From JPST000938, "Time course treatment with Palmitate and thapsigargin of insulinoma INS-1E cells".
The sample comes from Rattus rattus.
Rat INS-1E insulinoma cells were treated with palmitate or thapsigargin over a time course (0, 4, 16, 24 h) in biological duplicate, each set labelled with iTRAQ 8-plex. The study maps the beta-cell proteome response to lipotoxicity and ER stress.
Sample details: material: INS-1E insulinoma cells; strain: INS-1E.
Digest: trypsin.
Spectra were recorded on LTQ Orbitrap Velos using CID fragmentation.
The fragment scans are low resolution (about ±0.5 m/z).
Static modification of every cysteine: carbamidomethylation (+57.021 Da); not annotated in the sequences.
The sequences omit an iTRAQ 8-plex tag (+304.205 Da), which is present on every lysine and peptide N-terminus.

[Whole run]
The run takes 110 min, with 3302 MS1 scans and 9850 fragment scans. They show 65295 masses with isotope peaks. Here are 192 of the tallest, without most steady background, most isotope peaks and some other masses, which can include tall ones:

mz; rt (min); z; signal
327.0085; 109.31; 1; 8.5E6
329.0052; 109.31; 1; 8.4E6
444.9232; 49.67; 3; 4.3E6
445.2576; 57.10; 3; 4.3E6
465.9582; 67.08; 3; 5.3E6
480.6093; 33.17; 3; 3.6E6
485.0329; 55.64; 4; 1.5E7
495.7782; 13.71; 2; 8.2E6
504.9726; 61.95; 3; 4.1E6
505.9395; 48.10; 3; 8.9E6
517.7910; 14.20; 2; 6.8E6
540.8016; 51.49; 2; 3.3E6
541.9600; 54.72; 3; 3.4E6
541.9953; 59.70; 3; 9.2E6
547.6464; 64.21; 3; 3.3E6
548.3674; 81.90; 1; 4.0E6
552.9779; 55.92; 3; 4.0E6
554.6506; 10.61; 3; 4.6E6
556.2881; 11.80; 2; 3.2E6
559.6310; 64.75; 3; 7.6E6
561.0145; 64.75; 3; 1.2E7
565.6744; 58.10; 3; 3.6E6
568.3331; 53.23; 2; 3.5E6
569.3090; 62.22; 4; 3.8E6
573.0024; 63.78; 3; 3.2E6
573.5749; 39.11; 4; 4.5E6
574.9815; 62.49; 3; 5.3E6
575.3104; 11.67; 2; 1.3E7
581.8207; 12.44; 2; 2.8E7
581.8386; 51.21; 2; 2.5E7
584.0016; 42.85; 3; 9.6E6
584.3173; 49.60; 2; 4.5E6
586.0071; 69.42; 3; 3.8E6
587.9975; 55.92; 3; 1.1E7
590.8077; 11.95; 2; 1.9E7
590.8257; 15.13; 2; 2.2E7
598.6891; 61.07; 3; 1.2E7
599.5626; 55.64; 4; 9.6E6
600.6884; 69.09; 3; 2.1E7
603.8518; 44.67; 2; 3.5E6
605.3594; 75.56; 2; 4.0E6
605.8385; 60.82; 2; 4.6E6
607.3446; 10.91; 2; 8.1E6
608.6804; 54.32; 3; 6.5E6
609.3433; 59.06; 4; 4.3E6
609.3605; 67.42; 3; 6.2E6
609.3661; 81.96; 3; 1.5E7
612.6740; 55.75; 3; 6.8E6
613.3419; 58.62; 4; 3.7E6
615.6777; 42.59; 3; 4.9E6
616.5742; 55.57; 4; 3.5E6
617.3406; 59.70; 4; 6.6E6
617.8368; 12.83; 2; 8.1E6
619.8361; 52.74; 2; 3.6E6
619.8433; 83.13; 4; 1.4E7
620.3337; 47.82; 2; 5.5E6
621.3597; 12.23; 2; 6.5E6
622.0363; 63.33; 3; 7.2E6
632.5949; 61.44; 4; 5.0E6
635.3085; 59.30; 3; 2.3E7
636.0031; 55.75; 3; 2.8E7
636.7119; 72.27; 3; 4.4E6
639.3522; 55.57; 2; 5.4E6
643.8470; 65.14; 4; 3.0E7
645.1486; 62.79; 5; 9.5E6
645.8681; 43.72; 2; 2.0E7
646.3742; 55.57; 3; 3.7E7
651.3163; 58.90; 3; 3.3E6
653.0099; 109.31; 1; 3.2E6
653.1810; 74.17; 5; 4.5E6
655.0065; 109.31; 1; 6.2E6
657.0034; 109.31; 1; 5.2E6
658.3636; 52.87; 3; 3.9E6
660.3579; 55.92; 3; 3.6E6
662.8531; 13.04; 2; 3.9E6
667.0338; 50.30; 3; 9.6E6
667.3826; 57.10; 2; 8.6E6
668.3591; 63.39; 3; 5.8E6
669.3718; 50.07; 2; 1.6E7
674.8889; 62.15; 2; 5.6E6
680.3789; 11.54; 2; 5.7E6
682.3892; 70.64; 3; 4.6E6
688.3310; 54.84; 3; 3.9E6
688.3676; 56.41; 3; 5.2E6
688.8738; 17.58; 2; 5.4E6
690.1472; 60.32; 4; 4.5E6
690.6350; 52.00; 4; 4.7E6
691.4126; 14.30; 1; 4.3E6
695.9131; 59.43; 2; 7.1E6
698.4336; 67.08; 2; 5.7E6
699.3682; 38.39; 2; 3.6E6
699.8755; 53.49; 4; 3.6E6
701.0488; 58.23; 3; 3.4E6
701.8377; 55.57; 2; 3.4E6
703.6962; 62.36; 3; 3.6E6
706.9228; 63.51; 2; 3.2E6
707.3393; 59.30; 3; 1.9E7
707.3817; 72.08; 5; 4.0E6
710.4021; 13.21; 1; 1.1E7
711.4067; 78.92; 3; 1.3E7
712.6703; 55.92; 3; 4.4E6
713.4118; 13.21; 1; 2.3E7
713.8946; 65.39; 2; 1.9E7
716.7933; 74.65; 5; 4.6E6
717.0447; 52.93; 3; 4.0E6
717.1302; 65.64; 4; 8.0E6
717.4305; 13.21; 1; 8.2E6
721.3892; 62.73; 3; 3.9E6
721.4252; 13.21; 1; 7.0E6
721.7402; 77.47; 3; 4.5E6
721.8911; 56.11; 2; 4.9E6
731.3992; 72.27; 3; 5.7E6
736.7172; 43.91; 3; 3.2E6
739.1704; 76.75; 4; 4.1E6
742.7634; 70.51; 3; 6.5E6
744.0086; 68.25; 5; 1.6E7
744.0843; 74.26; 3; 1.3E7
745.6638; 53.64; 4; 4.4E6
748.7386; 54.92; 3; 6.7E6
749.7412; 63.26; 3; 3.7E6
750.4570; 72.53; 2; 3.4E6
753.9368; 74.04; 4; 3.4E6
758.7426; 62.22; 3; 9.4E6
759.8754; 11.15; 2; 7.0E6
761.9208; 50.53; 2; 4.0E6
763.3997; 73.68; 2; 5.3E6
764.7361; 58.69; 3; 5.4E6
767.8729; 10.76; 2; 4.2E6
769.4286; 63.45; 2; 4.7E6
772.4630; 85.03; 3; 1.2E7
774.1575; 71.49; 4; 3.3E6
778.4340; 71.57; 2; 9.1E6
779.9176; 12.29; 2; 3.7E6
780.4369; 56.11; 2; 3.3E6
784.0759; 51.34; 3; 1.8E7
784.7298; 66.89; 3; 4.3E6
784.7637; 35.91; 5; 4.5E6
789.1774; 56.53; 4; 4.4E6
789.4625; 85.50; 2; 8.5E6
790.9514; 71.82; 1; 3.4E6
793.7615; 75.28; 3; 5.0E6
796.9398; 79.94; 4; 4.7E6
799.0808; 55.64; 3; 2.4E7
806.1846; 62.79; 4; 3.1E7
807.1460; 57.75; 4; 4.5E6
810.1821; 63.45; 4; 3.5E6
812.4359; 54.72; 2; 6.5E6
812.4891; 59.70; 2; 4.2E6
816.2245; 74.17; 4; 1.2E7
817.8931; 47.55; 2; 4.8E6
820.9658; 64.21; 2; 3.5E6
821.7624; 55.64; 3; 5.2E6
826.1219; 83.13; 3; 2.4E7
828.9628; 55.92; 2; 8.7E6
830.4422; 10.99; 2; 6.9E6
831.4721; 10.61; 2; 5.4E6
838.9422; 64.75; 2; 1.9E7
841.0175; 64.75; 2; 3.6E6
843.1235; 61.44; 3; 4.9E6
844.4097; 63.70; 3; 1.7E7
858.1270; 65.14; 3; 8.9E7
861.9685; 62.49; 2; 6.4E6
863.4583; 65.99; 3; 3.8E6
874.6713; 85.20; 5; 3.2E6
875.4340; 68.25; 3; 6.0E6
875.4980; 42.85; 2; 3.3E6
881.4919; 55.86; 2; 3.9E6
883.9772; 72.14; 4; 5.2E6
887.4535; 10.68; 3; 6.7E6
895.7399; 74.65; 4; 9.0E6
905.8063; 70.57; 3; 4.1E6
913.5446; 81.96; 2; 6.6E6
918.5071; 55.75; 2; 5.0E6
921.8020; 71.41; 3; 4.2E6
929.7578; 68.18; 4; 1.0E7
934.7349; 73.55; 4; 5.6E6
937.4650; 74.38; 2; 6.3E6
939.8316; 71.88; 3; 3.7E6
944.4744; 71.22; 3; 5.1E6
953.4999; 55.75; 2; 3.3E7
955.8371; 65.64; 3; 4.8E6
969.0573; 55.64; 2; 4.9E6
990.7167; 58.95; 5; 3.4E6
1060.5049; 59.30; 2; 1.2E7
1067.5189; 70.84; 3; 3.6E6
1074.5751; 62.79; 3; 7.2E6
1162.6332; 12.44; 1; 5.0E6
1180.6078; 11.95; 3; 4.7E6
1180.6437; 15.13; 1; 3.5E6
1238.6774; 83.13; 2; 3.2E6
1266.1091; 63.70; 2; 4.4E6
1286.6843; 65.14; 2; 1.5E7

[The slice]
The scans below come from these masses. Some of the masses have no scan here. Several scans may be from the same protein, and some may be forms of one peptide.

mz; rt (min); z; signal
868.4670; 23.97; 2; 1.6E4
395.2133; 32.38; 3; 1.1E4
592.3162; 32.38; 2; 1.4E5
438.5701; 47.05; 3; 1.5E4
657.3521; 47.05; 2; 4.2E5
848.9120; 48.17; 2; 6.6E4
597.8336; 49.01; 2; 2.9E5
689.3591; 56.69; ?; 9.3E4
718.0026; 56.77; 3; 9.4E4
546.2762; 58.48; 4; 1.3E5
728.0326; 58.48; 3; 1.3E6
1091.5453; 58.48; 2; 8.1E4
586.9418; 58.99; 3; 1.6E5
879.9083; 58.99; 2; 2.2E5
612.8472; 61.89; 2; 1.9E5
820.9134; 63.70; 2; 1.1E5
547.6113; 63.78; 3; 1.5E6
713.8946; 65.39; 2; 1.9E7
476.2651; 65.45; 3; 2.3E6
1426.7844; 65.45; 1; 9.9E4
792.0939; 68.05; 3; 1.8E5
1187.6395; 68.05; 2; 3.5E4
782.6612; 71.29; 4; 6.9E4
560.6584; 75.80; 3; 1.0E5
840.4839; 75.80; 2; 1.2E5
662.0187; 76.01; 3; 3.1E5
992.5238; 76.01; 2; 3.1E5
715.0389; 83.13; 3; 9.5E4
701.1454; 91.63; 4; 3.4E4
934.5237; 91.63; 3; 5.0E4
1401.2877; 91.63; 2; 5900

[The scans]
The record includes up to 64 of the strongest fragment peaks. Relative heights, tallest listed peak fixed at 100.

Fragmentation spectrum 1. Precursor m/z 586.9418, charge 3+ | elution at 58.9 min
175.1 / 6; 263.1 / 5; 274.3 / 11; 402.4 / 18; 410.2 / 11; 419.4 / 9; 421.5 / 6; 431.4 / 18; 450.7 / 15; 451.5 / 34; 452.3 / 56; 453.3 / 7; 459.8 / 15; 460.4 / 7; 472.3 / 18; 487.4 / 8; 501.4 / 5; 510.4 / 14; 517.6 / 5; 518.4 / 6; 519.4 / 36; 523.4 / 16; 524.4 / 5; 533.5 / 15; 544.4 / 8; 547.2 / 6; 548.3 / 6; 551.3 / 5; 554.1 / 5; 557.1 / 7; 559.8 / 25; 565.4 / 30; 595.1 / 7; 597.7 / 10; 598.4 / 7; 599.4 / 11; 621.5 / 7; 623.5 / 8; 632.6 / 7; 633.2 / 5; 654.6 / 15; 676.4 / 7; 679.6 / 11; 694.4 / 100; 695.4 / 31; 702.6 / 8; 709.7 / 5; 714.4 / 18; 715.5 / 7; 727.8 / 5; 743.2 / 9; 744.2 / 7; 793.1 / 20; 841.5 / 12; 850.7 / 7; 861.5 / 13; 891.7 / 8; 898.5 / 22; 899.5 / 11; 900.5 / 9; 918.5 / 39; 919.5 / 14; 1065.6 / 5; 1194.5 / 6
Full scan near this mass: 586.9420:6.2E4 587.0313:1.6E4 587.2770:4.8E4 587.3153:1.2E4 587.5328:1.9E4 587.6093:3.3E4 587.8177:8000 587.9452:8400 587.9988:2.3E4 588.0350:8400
Peptide candidates: {"M(ox)FDM(ox)GFEYQVR": 0.99}
Peak identities:
mz,ion
694.4,y5
452.3,b1
918.5,b5
695.4,y5 M+1
565.4,y4
898.5,y7
793.1,b10++
431.4,b4++
402.4,y3
714.4,b3
523.4,y8++
450.7,b5-H2O++
533.5,b6++
654.6,y10++
459.8,b5++
919.5,b5 M+1
861.5,b4
841.5,y6
599.4,b2
274.3,y2
899.5,y7 M+1
679.6,b8++
597.7,b7++
743.2,b9++
453.3,b1 M+1
676.4,y5-H2O
715.5,b3 M+1
548.3,y4-NH3
421.5,y6++
1194.5,b7
175.1,y1
1065.6,b6

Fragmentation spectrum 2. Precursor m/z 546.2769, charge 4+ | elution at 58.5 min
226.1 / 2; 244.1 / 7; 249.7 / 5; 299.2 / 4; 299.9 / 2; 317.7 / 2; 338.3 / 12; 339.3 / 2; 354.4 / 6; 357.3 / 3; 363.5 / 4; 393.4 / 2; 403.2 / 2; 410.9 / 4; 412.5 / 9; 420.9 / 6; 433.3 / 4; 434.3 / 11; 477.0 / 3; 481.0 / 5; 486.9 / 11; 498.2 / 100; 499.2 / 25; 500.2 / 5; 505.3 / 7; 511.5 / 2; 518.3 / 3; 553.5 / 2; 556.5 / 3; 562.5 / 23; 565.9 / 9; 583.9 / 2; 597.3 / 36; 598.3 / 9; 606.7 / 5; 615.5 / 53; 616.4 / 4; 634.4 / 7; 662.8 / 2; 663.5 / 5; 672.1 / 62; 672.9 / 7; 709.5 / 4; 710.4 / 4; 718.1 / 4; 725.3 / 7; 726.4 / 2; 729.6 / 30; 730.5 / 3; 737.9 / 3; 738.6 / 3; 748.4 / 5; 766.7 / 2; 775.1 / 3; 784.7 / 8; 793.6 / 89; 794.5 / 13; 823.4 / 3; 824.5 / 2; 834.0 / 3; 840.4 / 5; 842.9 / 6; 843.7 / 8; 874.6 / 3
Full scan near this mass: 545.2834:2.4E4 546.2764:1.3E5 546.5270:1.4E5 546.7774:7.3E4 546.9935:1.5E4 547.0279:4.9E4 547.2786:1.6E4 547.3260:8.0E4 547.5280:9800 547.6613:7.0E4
Peptide candidates: {"EAENPREVLDQVCYR": 0.99}
Peak identities:
mz,ion
498.2,y3
793.6,b11++
672.1,b9++
615.5,b8++
597.3,y4
729.6,b10++
499.2,y3 M+1
338.3,y2
434.3,b1
565.9,b7++
598.3,y4 M+1
784.7,b11-H2O++
634.4,b3
505.3,b2
725.3,y5
840.4,y6
748.4,b4
775.1,y12++
726.4,y5 M+1

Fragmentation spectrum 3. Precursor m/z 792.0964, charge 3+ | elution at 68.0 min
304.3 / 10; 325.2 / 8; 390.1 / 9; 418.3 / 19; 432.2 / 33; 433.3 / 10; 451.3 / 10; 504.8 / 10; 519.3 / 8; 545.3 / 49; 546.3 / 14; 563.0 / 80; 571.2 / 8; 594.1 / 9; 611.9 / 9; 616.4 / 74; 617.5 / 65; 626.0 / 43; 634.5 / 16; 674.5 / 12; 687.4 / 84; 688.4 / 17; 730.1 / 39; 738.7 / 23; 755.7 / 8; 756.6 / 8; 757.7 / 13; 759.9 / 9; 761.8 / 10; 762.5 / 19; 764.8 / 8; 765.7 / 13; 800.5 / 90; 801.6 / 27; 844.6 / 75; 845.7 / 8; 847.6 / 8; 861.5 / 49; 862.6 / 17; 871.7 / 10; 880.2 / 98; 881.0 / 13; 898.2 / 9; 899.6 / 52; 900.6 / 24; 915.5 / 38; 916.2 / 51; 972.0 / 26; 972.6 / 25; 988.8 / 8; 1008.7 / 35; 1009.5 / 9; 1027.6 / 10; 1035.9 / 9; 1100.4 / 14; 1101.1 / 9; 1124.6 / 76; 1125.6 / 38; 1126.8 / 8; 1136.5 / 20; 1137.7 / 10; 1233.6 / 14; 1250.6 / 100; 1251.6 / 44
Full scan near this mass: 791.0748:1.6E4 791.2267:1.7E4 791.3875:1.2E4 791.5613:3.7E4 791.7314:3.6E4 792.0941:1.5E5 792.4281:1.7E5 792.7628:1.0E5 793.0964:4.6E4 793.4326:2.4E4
Peptide candidates: {"LTDQVM(ox)QNPQVLAALQER": 0.99}
Peak identities:
mz,ion
1250.6,b8
880.2,b13++
800.5,y7
687.4,y6
563.0,y10++
1124.6,y10
844.6,b12++
616.4,y5
899.6,y8
861.5,b5
545.3,y4
1251.6,b8 M+1
1125.6,y10 M+1
915.5,b14++
1008.7,b6
432.2,y3
801.6,y7 M+1
972.0,b15++
900.6,y8 M+1
1136.5,b7
762.5,b4
418.3,b1
688.4,y6 M+1
862.6,b5 M+1
634.5,b3
546.3,y4 M+1
1233.6,b8-NH3
757.7,y13++
674.5,b9++
1027.6,y9
1137.7,b7 M+1
433.3,y3 M+1
304.3,y2
1009.5,b6 M+1
519.3,b2

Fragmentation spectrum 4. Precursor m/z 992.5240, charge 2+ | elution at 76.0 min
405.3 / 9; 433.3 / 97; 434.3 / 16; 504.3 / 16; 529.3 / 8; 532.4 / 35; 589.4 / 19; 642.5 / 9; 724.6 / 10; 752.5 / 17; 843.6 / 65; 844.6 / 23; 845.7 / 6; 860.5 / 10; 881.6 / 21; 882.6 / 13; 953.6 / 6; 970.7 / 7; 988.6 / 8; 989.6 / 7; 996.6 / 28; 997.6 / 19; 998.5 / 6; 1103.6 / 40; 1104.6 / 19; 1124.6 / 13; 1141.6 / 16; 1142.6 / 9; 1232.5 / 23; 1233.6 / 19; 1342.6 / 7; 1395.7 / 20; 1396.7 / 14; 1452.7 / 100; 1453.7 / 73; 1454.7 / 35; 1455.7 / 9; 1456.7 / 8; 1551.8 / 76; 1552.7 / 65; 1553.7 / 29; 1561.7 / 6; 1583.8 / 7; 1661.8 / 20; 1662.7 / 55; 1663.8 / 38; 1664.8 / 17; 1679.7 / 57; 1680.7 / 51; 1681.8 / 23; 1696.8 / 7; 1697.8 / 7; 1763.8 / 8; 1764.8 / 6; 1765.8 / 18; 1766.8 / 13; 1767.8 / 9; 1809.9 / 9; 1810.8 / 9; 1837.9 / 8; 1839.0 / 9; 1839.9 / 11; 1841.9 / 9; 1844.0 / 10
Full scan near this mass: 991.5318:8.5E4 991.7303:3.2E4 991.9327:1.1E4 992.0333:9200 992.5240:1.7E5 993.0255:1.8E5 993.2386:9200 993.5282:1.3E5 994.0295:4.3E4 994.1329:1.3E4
Peptide candidates: {"QVGYEDQW(diox)LQLLR": 0.90}
Peak identities:
mz,ion
1452.7,y11
433.3,b1
1551.8,y12
1453.7,y11 M+1
1552.7,y12 M+1
1103.6,y8
532.4,b2
996.6,b6
1232.5,y9
881.6,b5
1395.7,y10
1233.6,y9 M+1
1104.6,y8 M+1
589.4,b3
997.6,b6 M+1
752.5,b4
434.3,b1 M+1
504.3,a2
1396.7,y10 M+1
1124.6,b7
882.6,b5 M+1
860.5,y6
1809.9,b12
405.3,a1
1810.8,b12 M+1
642.5,y5
988.6,y7
529.3,y4
1697.8,b11 M+1
970.7,y7-H2O
1583.8,b10
1342.6,b8
1696.8,b11

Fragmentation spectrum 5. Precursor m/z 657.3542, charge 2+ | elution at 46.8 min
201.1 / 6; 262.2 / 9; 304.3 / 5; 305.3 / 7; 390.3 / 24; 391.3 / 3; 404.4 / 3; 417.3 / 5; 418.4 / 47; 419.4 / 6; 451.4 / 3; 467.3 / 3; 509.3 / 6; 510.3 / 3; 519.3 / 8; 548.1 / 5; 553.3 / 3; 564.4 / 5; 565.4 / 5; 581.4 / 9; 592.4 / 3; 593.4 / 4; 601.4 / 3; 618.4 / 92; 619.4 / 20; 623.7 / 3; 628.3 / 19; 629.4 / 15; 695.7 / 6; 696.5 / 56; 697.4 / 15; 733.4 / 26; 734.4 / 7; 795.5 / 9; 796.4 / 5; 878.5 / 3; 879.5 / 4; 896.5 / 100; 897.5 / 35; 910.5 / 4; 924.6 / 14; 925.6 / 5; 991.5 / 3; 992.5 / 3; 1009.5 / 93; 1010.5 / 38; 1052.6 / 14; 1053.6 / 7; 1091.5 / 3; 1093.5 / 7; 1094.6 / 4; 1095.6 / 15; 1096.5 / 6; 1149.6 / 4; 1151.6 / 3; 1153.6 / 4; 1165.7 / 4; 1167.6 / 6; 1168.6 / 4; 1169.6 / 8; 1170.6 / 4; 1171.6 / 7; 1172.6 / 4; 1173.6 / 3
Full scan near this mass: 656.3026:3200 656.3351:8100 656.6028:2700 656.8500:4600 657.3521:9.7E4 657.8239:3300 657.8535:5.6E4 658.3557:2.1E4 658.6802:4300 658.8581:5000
Peptide candidates: {"IYDVEQSR": 0.99}
Peak identities:
mz,ion
896.5,y7
618.4,y5
696.5,b3
418.4,b1
897.5,y7 M+1
733.4,y6
390.3,a1 or y3
619.4,y5 M+1
697.4,b3 M+1
924.6,b5
1052.6,b6
795.5,b4
262.2,y2
581.4,b2
519.3,y4
734.4,y6 M+1
1053.6,b6 M+1
419.4,b1 M+1
925.6,b5 M+1
796.4,b4 M+1
879.5,y7-NH3
553.3,a2
601.4,y5-NH3
878.5,y7-H2O

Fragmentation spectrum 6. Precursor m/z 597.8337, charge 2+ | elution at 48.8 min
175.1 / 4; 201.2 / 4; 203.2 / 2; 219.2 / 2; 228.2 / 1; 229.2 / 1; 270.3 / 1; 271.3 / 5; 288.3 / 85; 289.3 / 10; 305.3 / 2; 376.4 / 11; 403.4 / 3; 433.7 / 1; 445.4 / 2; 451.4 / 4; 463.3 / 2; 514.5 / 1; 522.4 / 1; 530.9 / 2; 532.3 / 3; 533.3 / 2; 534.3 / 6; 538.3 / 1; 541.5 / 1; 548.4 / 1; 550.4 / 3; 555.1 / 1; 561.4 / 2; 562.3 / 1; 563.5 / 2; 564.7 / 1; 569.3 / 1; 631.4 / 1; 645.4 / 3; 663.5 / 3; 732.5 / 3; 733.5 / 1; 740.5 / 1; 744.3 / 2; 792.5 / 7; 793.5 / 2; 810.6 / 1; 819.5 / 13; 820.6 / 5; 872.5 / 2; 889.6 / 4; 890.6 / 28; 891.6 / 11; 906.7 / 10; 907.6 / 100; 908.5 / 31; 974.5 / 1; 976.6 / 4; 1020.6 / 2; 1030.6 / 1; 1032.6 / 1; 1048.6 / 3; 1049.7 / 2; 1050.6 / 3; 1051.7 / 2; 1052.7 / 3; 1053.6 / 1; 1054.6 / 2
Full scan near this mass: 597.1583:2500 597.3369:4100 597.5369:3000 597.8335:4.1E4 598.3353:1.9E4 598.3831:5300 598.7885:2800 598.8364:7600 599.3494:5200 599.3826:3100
Peptide candidates: {"ASSLEDLR": 0.99}
Peak identities:
mz,ion
907.6,b6
288.3,y2
908.5,b6 M+1
890.6,b6-NH3
819.5,y7
376.4,b1
891.6,b6-NH3 M+1
792.5,b5
820.6,y7 M+1
271.3,y2-NH3
175.1,y1
889.6,b6-H2O
732.5,y6
403.4,y3
550.4,b3
663.5,b4
1020.6,b7
463.3,b2
793.5,b5 M+1
733.5,y6 M+1

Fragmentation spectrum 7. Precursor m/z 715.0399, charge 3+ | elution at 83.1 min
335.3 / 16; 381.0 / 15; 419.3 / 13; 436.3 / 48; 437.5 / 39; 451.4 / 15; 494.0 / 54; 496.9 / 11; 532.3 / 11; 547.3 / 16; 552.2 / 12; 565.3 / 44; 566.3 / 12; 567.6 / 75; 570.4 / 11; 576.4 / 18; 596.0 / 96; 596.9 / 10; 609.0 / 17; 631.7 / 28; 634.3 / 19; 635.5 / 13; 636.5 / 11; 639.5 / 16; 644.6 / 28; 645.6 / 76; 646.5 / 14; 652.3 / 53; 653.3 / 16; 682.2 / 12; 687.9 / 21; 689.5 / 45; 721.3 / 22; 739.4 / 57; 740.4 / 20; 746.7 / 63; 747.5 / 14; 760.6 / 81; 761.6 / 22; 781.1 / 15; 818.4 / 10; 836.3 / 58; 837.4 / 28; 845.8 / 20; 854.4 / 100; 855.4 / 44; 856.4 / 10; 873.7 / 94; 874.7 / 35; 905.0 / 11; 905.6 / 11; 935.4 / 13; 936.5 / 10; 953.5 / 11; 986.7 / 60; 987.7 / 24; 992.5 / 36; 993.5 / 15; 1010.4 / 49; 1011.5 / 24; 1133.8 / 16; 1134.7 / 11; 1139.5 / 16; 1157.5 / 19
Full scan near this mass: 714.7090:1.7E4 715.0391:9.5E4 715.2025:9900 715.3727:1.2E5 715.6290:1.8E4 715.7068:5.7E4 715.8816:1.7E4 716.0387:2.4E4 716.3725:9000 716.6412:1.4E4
Peptide candidates: {"GTLIALLM(ox)GVDSSETCR": 0.99}
Peak identities:
mz,ion
854.4,y7
596.0,b9++
873.7,b6
760.6,b5
645.6,b10++
567.6,b8++
746.7,b12++
986.7,b7
739.4,y6
652.3,y5
1010.4,y9
436.3,y3
689.5,b4
855.4,y7 M+1
565.3,y4
874.7,b6 M+1
987.7,b7 M+1
1011.5,y9 M+1
721.3,y6-H2O
761.6,b5 M+1
740.4,y6 M+1
1157.5,y10
634.3,y5-H2O
576.4,b3
547.3,y4-H2O
1133.8,b8
335.3,y2
653.3,y5 M+1
781.1,b13-H2O++
419.3,y3-NH3
566.3,y4 M+1
905.0,b15++
953.5,y8
1134.7,b8 M+1

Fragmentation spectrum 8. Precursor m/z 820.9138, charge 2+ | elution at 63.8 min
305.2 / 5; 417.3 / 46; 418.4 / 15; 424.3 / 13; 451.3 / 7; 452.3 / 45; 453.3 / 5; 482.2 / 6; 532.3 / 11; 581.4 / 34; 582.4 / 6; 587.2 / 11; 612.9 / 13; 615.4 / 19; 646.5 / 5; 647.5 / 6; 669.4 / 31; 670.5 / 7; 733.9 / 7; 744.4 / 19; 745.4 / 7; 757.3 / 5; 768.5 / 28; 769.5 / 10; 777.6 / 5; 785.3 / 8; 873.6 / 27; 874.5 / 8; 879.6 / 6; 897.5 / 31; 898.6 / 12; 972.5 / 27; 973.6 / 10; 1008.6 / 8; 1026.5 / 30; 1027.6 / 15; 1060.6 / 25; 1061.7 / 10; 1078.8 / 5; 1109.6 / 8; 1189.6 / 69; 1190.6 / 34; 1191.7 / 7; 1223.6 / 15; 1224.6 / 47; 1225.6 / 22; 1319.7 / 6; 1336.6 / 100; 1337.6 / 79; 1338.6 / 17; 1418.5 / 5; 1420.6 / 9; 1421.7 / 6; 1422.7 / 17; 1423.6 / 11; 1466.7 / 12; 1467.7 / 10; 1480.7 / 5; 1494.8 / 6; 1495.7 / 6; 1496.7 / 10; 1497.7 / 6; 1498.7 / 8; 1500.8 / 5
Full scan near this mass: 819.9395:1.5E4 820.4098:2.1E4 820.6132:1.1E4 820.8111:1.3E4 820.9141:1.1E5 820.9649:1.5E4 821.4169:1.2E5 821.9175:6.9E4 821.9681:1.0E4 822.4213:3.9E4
Peptide candidates: {"FYEEVHDLER": 0.99}
Peak identities:
mz,ion
1189.6,y9
1224.6,b7
417.3,y3
452.3,b1
1190.6,y9 M+1
897.5,y7
669.4,y5
1026.5,y8
768.5,y6
873.6,b4
972.5,b5
1225.6,b7 M+1
744.4,b3
615.4,b2
418.4,y3 M+1
1027.6,y8 M+1
612.9,b7++
424.3,a1
898.6,y7 M+1
1466.7,b9
532.3,y4
973.6,b5 M+1
769.5,y6 M+1
1467.7,b9 M+1
874.5,b4 M+1
1008.6,y8-H2O
1109.6,b6
745.4,b3 M+1
733.9,b9++
670.5,y5 M+1
879.6,y7-H2O
1319.7,b8-H2O
453.3,b1 M+1

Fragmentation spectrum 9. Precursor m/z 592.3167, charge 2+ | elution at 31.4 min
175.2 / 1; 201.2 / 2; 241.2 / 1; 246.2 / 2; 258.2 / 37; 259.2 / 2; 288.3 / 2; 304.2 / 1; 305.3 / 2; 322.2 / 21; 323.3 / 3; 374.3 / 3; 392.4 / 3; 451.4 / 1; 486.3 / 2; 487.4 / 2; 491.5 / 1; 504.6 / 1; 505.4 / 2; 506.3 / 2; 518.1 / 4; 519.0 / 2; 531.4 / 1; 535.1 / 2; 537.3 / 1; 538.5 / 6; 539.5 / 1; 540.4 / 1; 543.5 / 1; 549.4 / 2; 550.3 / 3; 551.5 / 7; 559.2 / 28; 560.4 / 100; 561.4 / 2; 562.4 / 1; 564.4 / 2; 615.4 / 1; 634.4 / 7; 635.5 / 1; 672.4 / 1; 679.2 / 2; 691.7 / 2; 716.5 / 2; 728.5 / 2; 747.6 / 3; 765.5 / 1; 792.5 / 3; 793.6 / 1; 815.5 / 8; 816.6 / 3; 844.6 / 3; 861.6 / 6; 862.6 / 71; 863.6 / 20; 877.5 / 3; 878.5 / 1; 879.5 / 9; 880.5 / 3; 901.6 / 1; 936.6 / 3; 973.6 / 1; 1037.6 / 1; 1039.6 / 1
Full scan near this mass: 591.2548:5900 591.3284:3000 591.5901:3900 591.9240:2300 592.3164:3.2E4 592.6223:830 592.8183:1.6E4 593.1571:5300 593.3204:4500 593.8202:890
Peptide candidates: {"SIELDM(ox)R": 0.99}
Peak identities:
mz,ion
862.6,b5
322.2,y2
863.6,b5 M+1
634.4,b3
844.6,b5-H2O
550.3,y4
392.4,b1
792.5,y6
747.6,b4
505.4,b2
635.5,b3 M+1
793.6,y6 M+1

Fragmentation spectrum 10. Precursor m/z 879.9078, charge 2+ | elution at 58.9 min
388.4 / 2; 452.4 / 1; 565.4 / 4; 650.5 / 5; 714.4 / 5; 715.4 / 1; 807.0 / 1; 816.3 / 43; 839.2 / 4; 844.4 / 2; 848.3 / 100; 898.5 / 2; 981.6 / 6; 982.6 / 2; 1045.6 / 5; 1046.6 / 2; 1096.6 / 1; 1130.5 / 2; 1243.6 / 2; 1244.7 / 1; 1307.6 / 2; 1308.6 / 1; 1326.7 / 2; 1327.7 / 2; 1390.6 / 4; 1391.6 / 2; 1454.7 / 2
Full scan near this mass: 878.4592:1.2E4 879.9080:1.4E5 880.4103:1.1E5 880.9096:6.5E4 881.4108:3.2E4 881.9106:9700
Peptide candidates: {"M(ox)FDM(ox)GFEYQVR": 0.90}
Peak identities:
mz,ion
1045.6,y8
714.4,b3
565.4,y4
1046.6,y8 M+1
715.4,b3 M+1

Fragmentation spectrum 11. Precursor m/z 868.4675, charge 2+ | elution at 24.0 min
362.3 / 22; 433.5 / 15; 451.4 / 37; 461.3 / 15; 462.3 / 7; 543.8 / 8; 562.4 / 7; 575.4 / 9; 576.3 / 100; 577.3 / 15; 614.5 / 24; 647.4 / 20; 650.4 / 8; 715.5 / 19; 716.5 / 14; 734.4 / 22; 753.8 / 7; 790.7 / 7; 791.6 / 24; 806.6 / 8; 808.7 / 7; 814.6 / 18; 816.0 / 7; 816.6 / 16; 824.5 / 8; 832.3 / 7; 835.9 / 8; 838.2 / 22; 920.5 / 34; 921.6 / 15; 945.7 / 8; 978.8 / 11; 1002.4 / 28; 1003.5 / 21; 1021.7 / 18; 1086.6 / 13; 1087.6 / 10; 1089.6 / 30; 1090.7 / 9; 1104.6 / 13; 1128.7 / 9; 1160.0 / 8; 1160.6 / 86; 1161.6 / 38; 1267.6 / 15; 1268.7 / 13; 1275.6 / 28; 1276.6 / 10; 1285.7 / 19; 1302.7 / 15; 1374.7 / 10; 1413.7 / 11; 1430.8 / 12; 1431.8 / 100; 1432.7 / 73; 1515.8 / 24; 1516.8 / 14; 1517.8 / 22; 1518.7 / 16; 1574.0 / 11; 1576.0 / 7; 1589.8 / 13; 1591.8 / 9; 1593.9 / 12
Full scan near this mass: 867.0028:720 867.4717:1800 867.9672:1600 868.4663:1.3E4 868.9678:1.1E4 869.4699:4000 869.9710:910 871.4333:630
Peptide candidates: {"GVDASGETTYK": 0.99}
Peak identities:
mz,ion
576.3,b3
1160.6,y8
1161.6,y8 M+1
451.4,y1
920.5,b7
1089.6,y7
1275.6,y9
614.5,y2
791.6,b6
734.4,b5
362.3,b1
647.4,b4
1285.7,b10
715.5,y3
816.6,y4
433.5,a2 or y1-H2O
461.3,b2
1267.6,b10-H2O
577.3,b3 M+1
921.6,b7 M+1
1268.7,b10-H2O M+1
1104.6,b9-H2O
1374.7,y10
1276.6,y9 M+1
1090.7,y7 M+1

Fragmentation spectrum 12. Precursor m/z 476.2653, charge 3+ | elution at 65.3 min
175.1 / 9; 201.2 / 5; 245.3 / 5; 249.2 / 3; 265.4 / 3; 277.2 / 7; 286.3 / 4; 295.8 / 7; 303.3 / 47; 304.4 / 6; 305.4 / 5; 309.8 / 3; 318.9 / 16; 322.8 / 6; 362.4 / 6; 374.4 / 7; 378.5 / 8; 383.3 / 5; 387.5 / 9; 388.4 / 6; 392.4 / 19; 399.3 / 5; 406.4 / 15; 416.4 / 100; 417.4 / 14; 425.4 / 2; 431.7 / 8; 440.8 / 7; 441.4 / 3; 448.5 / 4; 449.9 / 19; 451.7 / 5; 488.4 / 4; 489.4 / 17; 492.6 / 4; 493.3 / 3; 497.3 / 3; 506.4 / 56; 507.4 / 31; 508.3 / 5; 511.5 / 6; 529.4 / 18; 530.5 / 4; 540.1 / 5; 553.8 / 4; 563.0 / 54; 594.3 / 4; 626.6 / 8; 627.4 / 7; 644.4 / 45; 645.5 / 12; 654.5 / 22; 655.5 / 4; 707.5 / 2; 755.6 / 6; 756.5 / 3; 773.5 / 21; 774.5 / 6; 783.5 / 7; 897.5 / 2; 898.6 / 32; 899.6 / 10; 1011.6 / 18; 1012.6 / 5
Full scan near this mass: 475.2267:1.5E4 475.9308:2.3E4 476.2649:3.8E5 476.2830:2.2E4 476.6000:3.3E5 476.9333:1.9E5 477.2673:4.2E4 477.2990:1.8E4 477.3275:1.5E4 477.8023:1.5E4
Peptide candidates: {"TTFEDLIQR": 0.99}
Peak identities:
mz,ion
416.4,y3
506.4,b6++
563.0,b7++
303.3,y2
644.4,y5
898.6,b5
654.5,b3
773.5,y6
392.4,b4++
449.9,b5++
1011.6,b6
529.4,y4
489.4,b2-H2O
406.4,b1
417.4,y3 M+1
645.5,y5 M+1
899.6,b5 M+1
175.1,y1
387.5,y6++
378.5,y6-H2O++ or a1
783.5,b4
774.5,y6 M+1
322.8,y5++
1012.6,b6 M+1
399.3,y3-NH3
286.3,y2-NH3
655.5,b3 M+1
530.5,y4 M+1
265.4,y4++

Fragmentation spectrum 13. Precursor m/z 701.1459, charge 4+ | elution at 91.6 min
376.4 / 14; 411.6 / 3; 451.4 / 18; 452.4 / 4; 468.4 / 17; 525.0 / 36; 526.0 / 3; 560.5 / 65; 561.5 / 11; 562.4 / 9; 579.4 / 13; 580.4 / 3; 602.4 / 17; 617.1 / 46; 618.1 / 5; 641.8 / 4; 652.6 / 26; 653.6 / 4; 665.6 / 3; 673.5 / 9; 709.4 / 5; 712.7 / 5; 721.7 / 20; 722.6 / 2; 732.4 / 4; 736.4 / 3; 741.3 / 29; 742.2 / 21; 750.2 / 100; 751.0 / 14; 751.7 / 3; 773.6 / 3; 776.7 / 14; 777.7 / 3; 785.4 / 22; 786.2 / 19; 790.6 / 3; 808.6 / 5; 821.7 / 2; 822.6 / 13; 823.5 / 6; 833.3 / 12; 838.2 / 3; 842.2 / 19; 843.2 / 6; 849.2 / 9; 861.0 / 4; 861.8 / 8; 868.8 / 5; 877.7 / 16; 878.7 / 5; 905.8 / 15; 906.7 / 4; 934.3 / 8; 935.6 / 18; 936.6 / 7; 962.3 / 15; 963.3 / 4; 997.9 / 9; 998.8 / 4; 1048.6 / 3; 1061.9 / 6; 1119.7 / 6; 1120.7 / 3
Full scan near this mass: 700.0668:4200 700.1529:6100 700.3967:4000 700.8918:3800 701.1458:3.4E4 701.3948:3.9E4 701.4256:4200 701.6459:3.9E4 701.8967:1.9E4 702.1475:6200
Peptide candidates: {"M(ox)ADAIILAIAGGQELLAQTQK, carrying a sodium ion in place of a proton (+21.982 Da) at an undetermined site": 0.90}
Peak identities:
mz,ion
750.2,y11++
560.5,b8++
617.1,b9++
525.0,b7++
652.6,b10++
785.4,y12++
721.7,y10++
842.2,y13++
935.6,b6
451.4,y1
877.7,y14++
962.3,b16++
905.8,b15++
776.7,y12-H2O++
822.6,b5
579.4,y2
849.2,b14++
997.9,b17++
934.3,y15++
936.6,b6 M+1
1119.7,b8
1061.9,b18++
823.5,b5 M+1
808.6,y4
1048.6,b7
1120.7,b8 M+1
773.6,b13++
790.6,y4-H2O
580.4,y2 M+1

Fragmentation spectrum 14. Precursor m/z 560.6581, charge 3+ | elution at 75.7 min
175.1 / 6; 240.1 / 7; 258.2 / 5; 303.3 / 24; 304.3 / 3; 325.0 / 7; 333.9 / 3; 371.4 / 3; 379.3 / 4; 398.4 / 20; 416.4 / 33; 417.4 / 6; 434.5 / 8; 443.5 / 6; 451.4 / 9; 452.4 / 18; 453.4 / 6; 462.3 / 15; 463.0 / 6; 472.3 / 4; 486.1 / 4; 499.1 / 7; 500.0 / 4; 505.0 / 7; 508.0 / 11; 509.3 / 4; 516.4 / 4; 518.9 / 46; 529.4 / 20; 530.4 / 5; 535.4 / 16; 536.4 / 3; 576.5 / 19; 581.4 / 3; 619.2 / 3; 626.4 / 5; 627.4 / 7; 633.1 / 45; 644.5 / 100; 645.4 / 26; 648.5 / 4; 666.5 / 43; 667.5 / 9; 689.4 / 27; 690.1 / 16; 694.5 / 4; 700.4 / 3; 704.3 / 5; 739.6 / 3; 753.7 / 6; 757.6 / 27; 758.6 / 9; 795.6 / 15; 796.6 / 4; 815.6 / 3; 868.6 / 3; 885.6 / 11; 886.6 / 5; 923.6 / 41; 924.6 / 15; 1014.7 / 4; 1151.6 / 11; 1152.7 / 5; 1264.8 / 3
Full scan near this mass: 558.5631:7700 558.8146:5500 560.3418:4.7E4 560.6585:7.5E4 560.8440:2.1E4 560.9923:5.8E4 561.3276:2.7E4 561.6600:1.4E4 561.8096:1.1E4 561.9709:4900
Peptide candidates: {"FTIEQIDLLQR": 0.99}
Peak identities:
mz,ion
644.5,y5
518.9,b6++
633.1,b8++
666.5,b3
923.6,b5
416.4,y3
757.6,y6
689.4,b9++
645.4,y5 M+1
303.3,y2
398.4,y3-H2O or b4++
529.4,y4
576.5,b7++
452.4,b1
535.4,b2-H2O
795.6,b4
462.3,b5++
924.6,b5 M+1
1151.6,b7
885.6,y7
508.0,y8++
758.6,y6 M+1
667.5,b3 M+1
627.4,y5-NH3
417.4,y3 M+1
443.5,y7++
753.7,b10++
175.1,y1
1152.7,b7 M+1
886.6,y7 M+1
530.4,y4 M+1
648.5,b3-H2O
1014.7,y8
379.3,y6++
796.6,b4 M+1
1264.8,b8
868.6,y7-NH3
536.4,b2-H2O M+1
739.6,y6-H2O

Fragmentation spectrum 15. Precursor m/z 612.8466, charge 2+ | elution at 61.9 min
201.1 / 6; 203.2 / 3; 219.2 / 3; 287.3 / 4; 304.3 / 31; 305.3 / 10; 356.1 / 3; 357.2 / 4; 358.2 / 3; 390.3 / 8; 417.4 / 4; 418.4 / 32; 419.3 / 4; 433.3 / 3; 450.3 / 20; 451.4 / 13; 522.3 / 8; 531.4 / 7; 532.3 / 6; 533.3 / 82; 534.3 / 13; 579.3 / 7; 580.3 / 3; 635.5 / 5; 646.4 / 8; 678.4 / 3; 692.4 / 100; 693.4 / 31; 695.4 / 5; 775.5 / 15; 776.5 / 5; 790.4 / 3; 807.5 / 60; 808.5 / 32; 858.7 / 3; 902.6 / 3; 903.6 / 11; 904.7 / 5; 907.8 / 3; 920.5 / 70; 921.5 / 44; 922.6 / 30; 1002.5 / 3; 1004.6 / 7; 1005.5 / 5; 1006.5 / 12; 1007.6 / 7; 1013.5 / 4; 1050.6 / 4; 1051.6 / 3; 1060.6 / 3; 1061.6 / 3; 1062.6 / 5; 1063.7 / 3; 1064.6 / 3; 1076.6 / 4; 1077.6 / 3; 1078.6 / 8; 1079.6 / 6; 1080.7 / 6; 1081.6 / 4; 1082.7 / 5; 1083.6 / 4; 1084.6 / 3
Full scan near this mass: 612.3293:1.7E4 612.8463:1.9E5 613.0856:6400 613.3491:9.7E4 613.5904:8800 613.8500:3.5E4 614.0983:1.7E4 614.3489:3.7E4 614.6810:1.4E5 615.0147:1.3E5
Peptide candidates: {"IDLEQFR": 0.45, "IDIEQFR": 0.45}
I/L variants: identical fragment masses.
Peak identities, taking the likeliest candidate:
mz,ion
692.4,y5
533.3,b2
807.5,y6
418.4,b1
808.5,y6 M+1
304.3,y2-H2O
693.4,y5 M+1
450.3,y3
775.5,b4
534.3,b2 M+1
903.6,b5
390.3,a1
646.4,b3
579.3,y4
776.5,b4 M+1
904.7,b5 M+1
419.3,b1 M+1
1050.6,b6
433.3,y3-NH3
1051.6,b6 M+1
580.3,y4 M+1
790.4,y6-NH3

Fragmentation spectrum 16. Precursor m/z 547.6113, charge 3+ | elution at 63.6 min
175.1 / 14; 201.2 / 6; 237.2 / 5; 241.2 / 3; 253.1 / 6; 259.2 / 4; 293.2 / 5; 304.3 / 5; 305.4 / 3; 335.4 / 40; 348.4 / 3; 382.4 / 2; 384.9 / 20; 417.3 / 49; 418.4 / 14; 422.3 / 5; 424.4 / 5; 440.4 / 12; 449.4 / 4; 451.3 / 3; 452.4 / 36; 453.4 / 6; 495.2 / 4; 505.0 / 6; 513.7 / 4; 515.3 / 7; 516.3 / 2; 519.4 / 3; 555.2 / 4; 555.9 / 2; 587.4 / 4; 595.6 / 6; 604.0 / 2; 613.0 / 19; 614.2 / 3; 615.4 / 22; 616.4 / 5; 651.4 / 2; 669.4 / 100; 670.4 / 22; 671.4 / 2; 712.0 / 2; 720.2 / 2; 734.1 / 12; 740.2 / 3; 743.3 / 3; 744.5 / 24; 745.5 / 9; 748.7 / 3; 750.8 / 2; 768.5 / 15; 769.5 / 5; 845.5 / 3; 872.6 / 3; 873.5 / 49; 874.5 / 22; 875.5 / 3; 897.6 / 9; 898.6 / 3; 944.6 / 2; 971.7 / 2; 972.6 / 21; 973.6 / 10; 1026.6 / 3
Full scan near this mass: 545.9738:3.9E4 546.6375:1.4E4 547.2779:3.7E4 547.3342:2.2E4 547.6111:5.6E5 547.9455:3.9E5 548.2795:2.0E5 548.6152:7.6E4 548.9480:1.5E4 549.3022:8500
The same neutral mass as scan 8, at another charge and at about the same time. Shared peaks include scan 8's b4, b5, b7++, b9++, y3, y6, y7 and y8.
Peptide candidates: {"FYEEVHDLER": 0.99}
Peak identities:
mz,ion
669.4,y5 or b8++
417.3,y3
873.5,b4
335.4,y5++
452.4,b1
744.5,b3
615.4,b2
874.5,b4 M+1
972.6,b5
384.9,y6++
613.0,b7++
768.5,y6
175.1,y1
418.4,y3 M+1
440.4,y7-H2O++
734.1,b9++
973.6,b5 M+1
897.6,y7
745.5,b3 M+1
595.6,y9++
453.4,b1 M+1
769.5,y6 M+1
424.4,a1
616.4,b2 M+1
304.3,y2
449.4,y7++
587.4,a2
898.6,y7 M+1
845.5,a4
1026.6,y8

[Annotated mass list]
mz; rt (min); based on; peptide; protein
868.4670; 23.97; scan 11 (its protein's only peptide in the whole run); GVDASGETTYK; Pip5k1c (rests on one peptide)
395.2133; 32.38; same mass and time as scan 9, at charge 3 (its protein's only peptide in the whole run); SIELDM(ox)R; Bloc1s1 (rests on one peptide)
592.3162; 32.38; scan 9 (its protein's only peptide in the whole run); SIELDM(ox)R; Bloc1s1 (rests on one peptide)
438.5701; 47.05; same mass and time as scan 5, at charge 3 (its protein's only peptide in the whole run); IYDVEQSR; Iqgap2 (rests on one peptide)
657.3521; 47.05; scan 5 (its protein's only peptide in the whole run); IYDVEQSR; Iqgap2 (rests on one peptide)
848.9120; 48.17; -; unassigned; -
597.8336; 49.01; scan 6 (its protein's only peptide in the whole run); ASSLEDLR; Nsun5 (rests on one peptide)
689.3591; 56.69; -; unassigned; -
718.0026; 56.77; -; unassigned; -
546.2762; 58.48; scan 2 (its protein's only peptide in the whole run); EAENPREVLDQVCYR; Sf3a1 (rests on one peptide)
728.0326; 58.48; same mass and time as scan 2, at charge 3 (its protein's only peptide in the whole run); EAENPREVLDQVCYR; Sf3a1 (rests on one peptide)
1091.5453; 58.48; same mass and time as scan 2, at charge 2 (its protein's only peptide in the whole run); EAENPREVLDQVCYR; Sf3a1 (rests on one peptide)
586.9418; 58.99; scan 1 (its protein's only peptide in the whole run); M(ox)FDM(ox)GFEYQVR; Ddx42 (rests on one peptide)
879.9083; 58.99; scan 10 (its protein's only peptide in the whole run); M(ox)FDM(ox)GFEYQVR; Ddx42 (rests on one peptide)
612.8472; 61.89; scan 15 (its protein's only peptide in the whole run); IDLEQFR (I or L uncertain); Rit2 (rests on one peptide)
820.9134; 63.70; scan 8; FYEEVHDLER; Nap1l4 (or a close relative)
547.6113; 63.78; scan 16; FYEEVHDLER; Nap1l4 (or a close relative)
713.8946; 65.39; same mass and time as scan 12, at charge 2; TTFEDLIQR; Sec31a
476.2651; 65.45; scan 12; TTFEDLIQR; Sec31a
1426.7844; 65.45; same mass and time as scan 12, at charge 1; TTFEDLIQR; Sec31a
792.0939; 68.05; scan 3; LTDQVM(ox)QNPQVLAALQER; Nap1l4
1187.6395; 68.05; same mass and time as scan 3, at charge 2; LTDQVM(ox)QNPQVLAALQER; Nap1l4
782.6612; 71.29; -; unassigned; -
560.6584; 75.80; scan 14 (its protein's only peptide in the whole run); FTIEQIDLLQR; Hmbox1 (rests on one peptide)
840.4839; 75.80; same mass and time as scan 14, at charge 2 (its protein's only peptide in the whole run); FTIEQIDLLQR; Hmbox1 (rests on one peptide)
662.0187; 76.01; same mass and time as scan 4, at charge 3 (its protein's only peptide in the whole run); QVGYEDQW(diox)LQLLR; Plod3 (rests on one peptide)
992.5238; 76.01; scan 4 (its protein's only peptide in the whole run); QVGYEDQW(diox)LQLLR; Plod3 (rests on one peptide)
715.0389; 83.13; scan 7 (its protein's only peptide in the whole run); GTLIALLM(ox)GVDSSETCR; Bag5 (rests on one peptide)
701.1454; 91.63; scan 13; M(ox)ADAIILAIAGGQELLAQTQK, carrying a sodium ion in place of a proton (+21.982 Da) at an undetermined site; Sec31a
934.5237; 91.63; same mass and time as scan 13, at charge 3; M(ox)ADAIILAIAGGQELLAQTQK, carrying a sodium ion in place of a proton (+21.982 Da) at an undetermined site; Sec31a
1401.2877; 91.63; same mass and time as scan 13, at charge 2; M(ox)ADAIILAIAGGQELLAQTQK and a sodium ion in place of a proton (+21.982 Da), position not fixed by the fragments; Sec31a

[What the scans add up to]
- Scans 3, 8 and 16: 2 peptides of Nucleosome assembly protein 1-like 4 (Nap1l4, Q5U2Z3, Rattus norvegicus). These scans cover residues 27-44 and 84-93 of its 386 residues. 1 of the peptides could also come from a close relative.
- Scans 12 and 13: 2 peptides of Protein transport protein Sec31A (Sec31a, Q9Z2Q1, Rattus norvegicus). These scans cover residues 595-615 and 1150-1158 of its 1249 residues.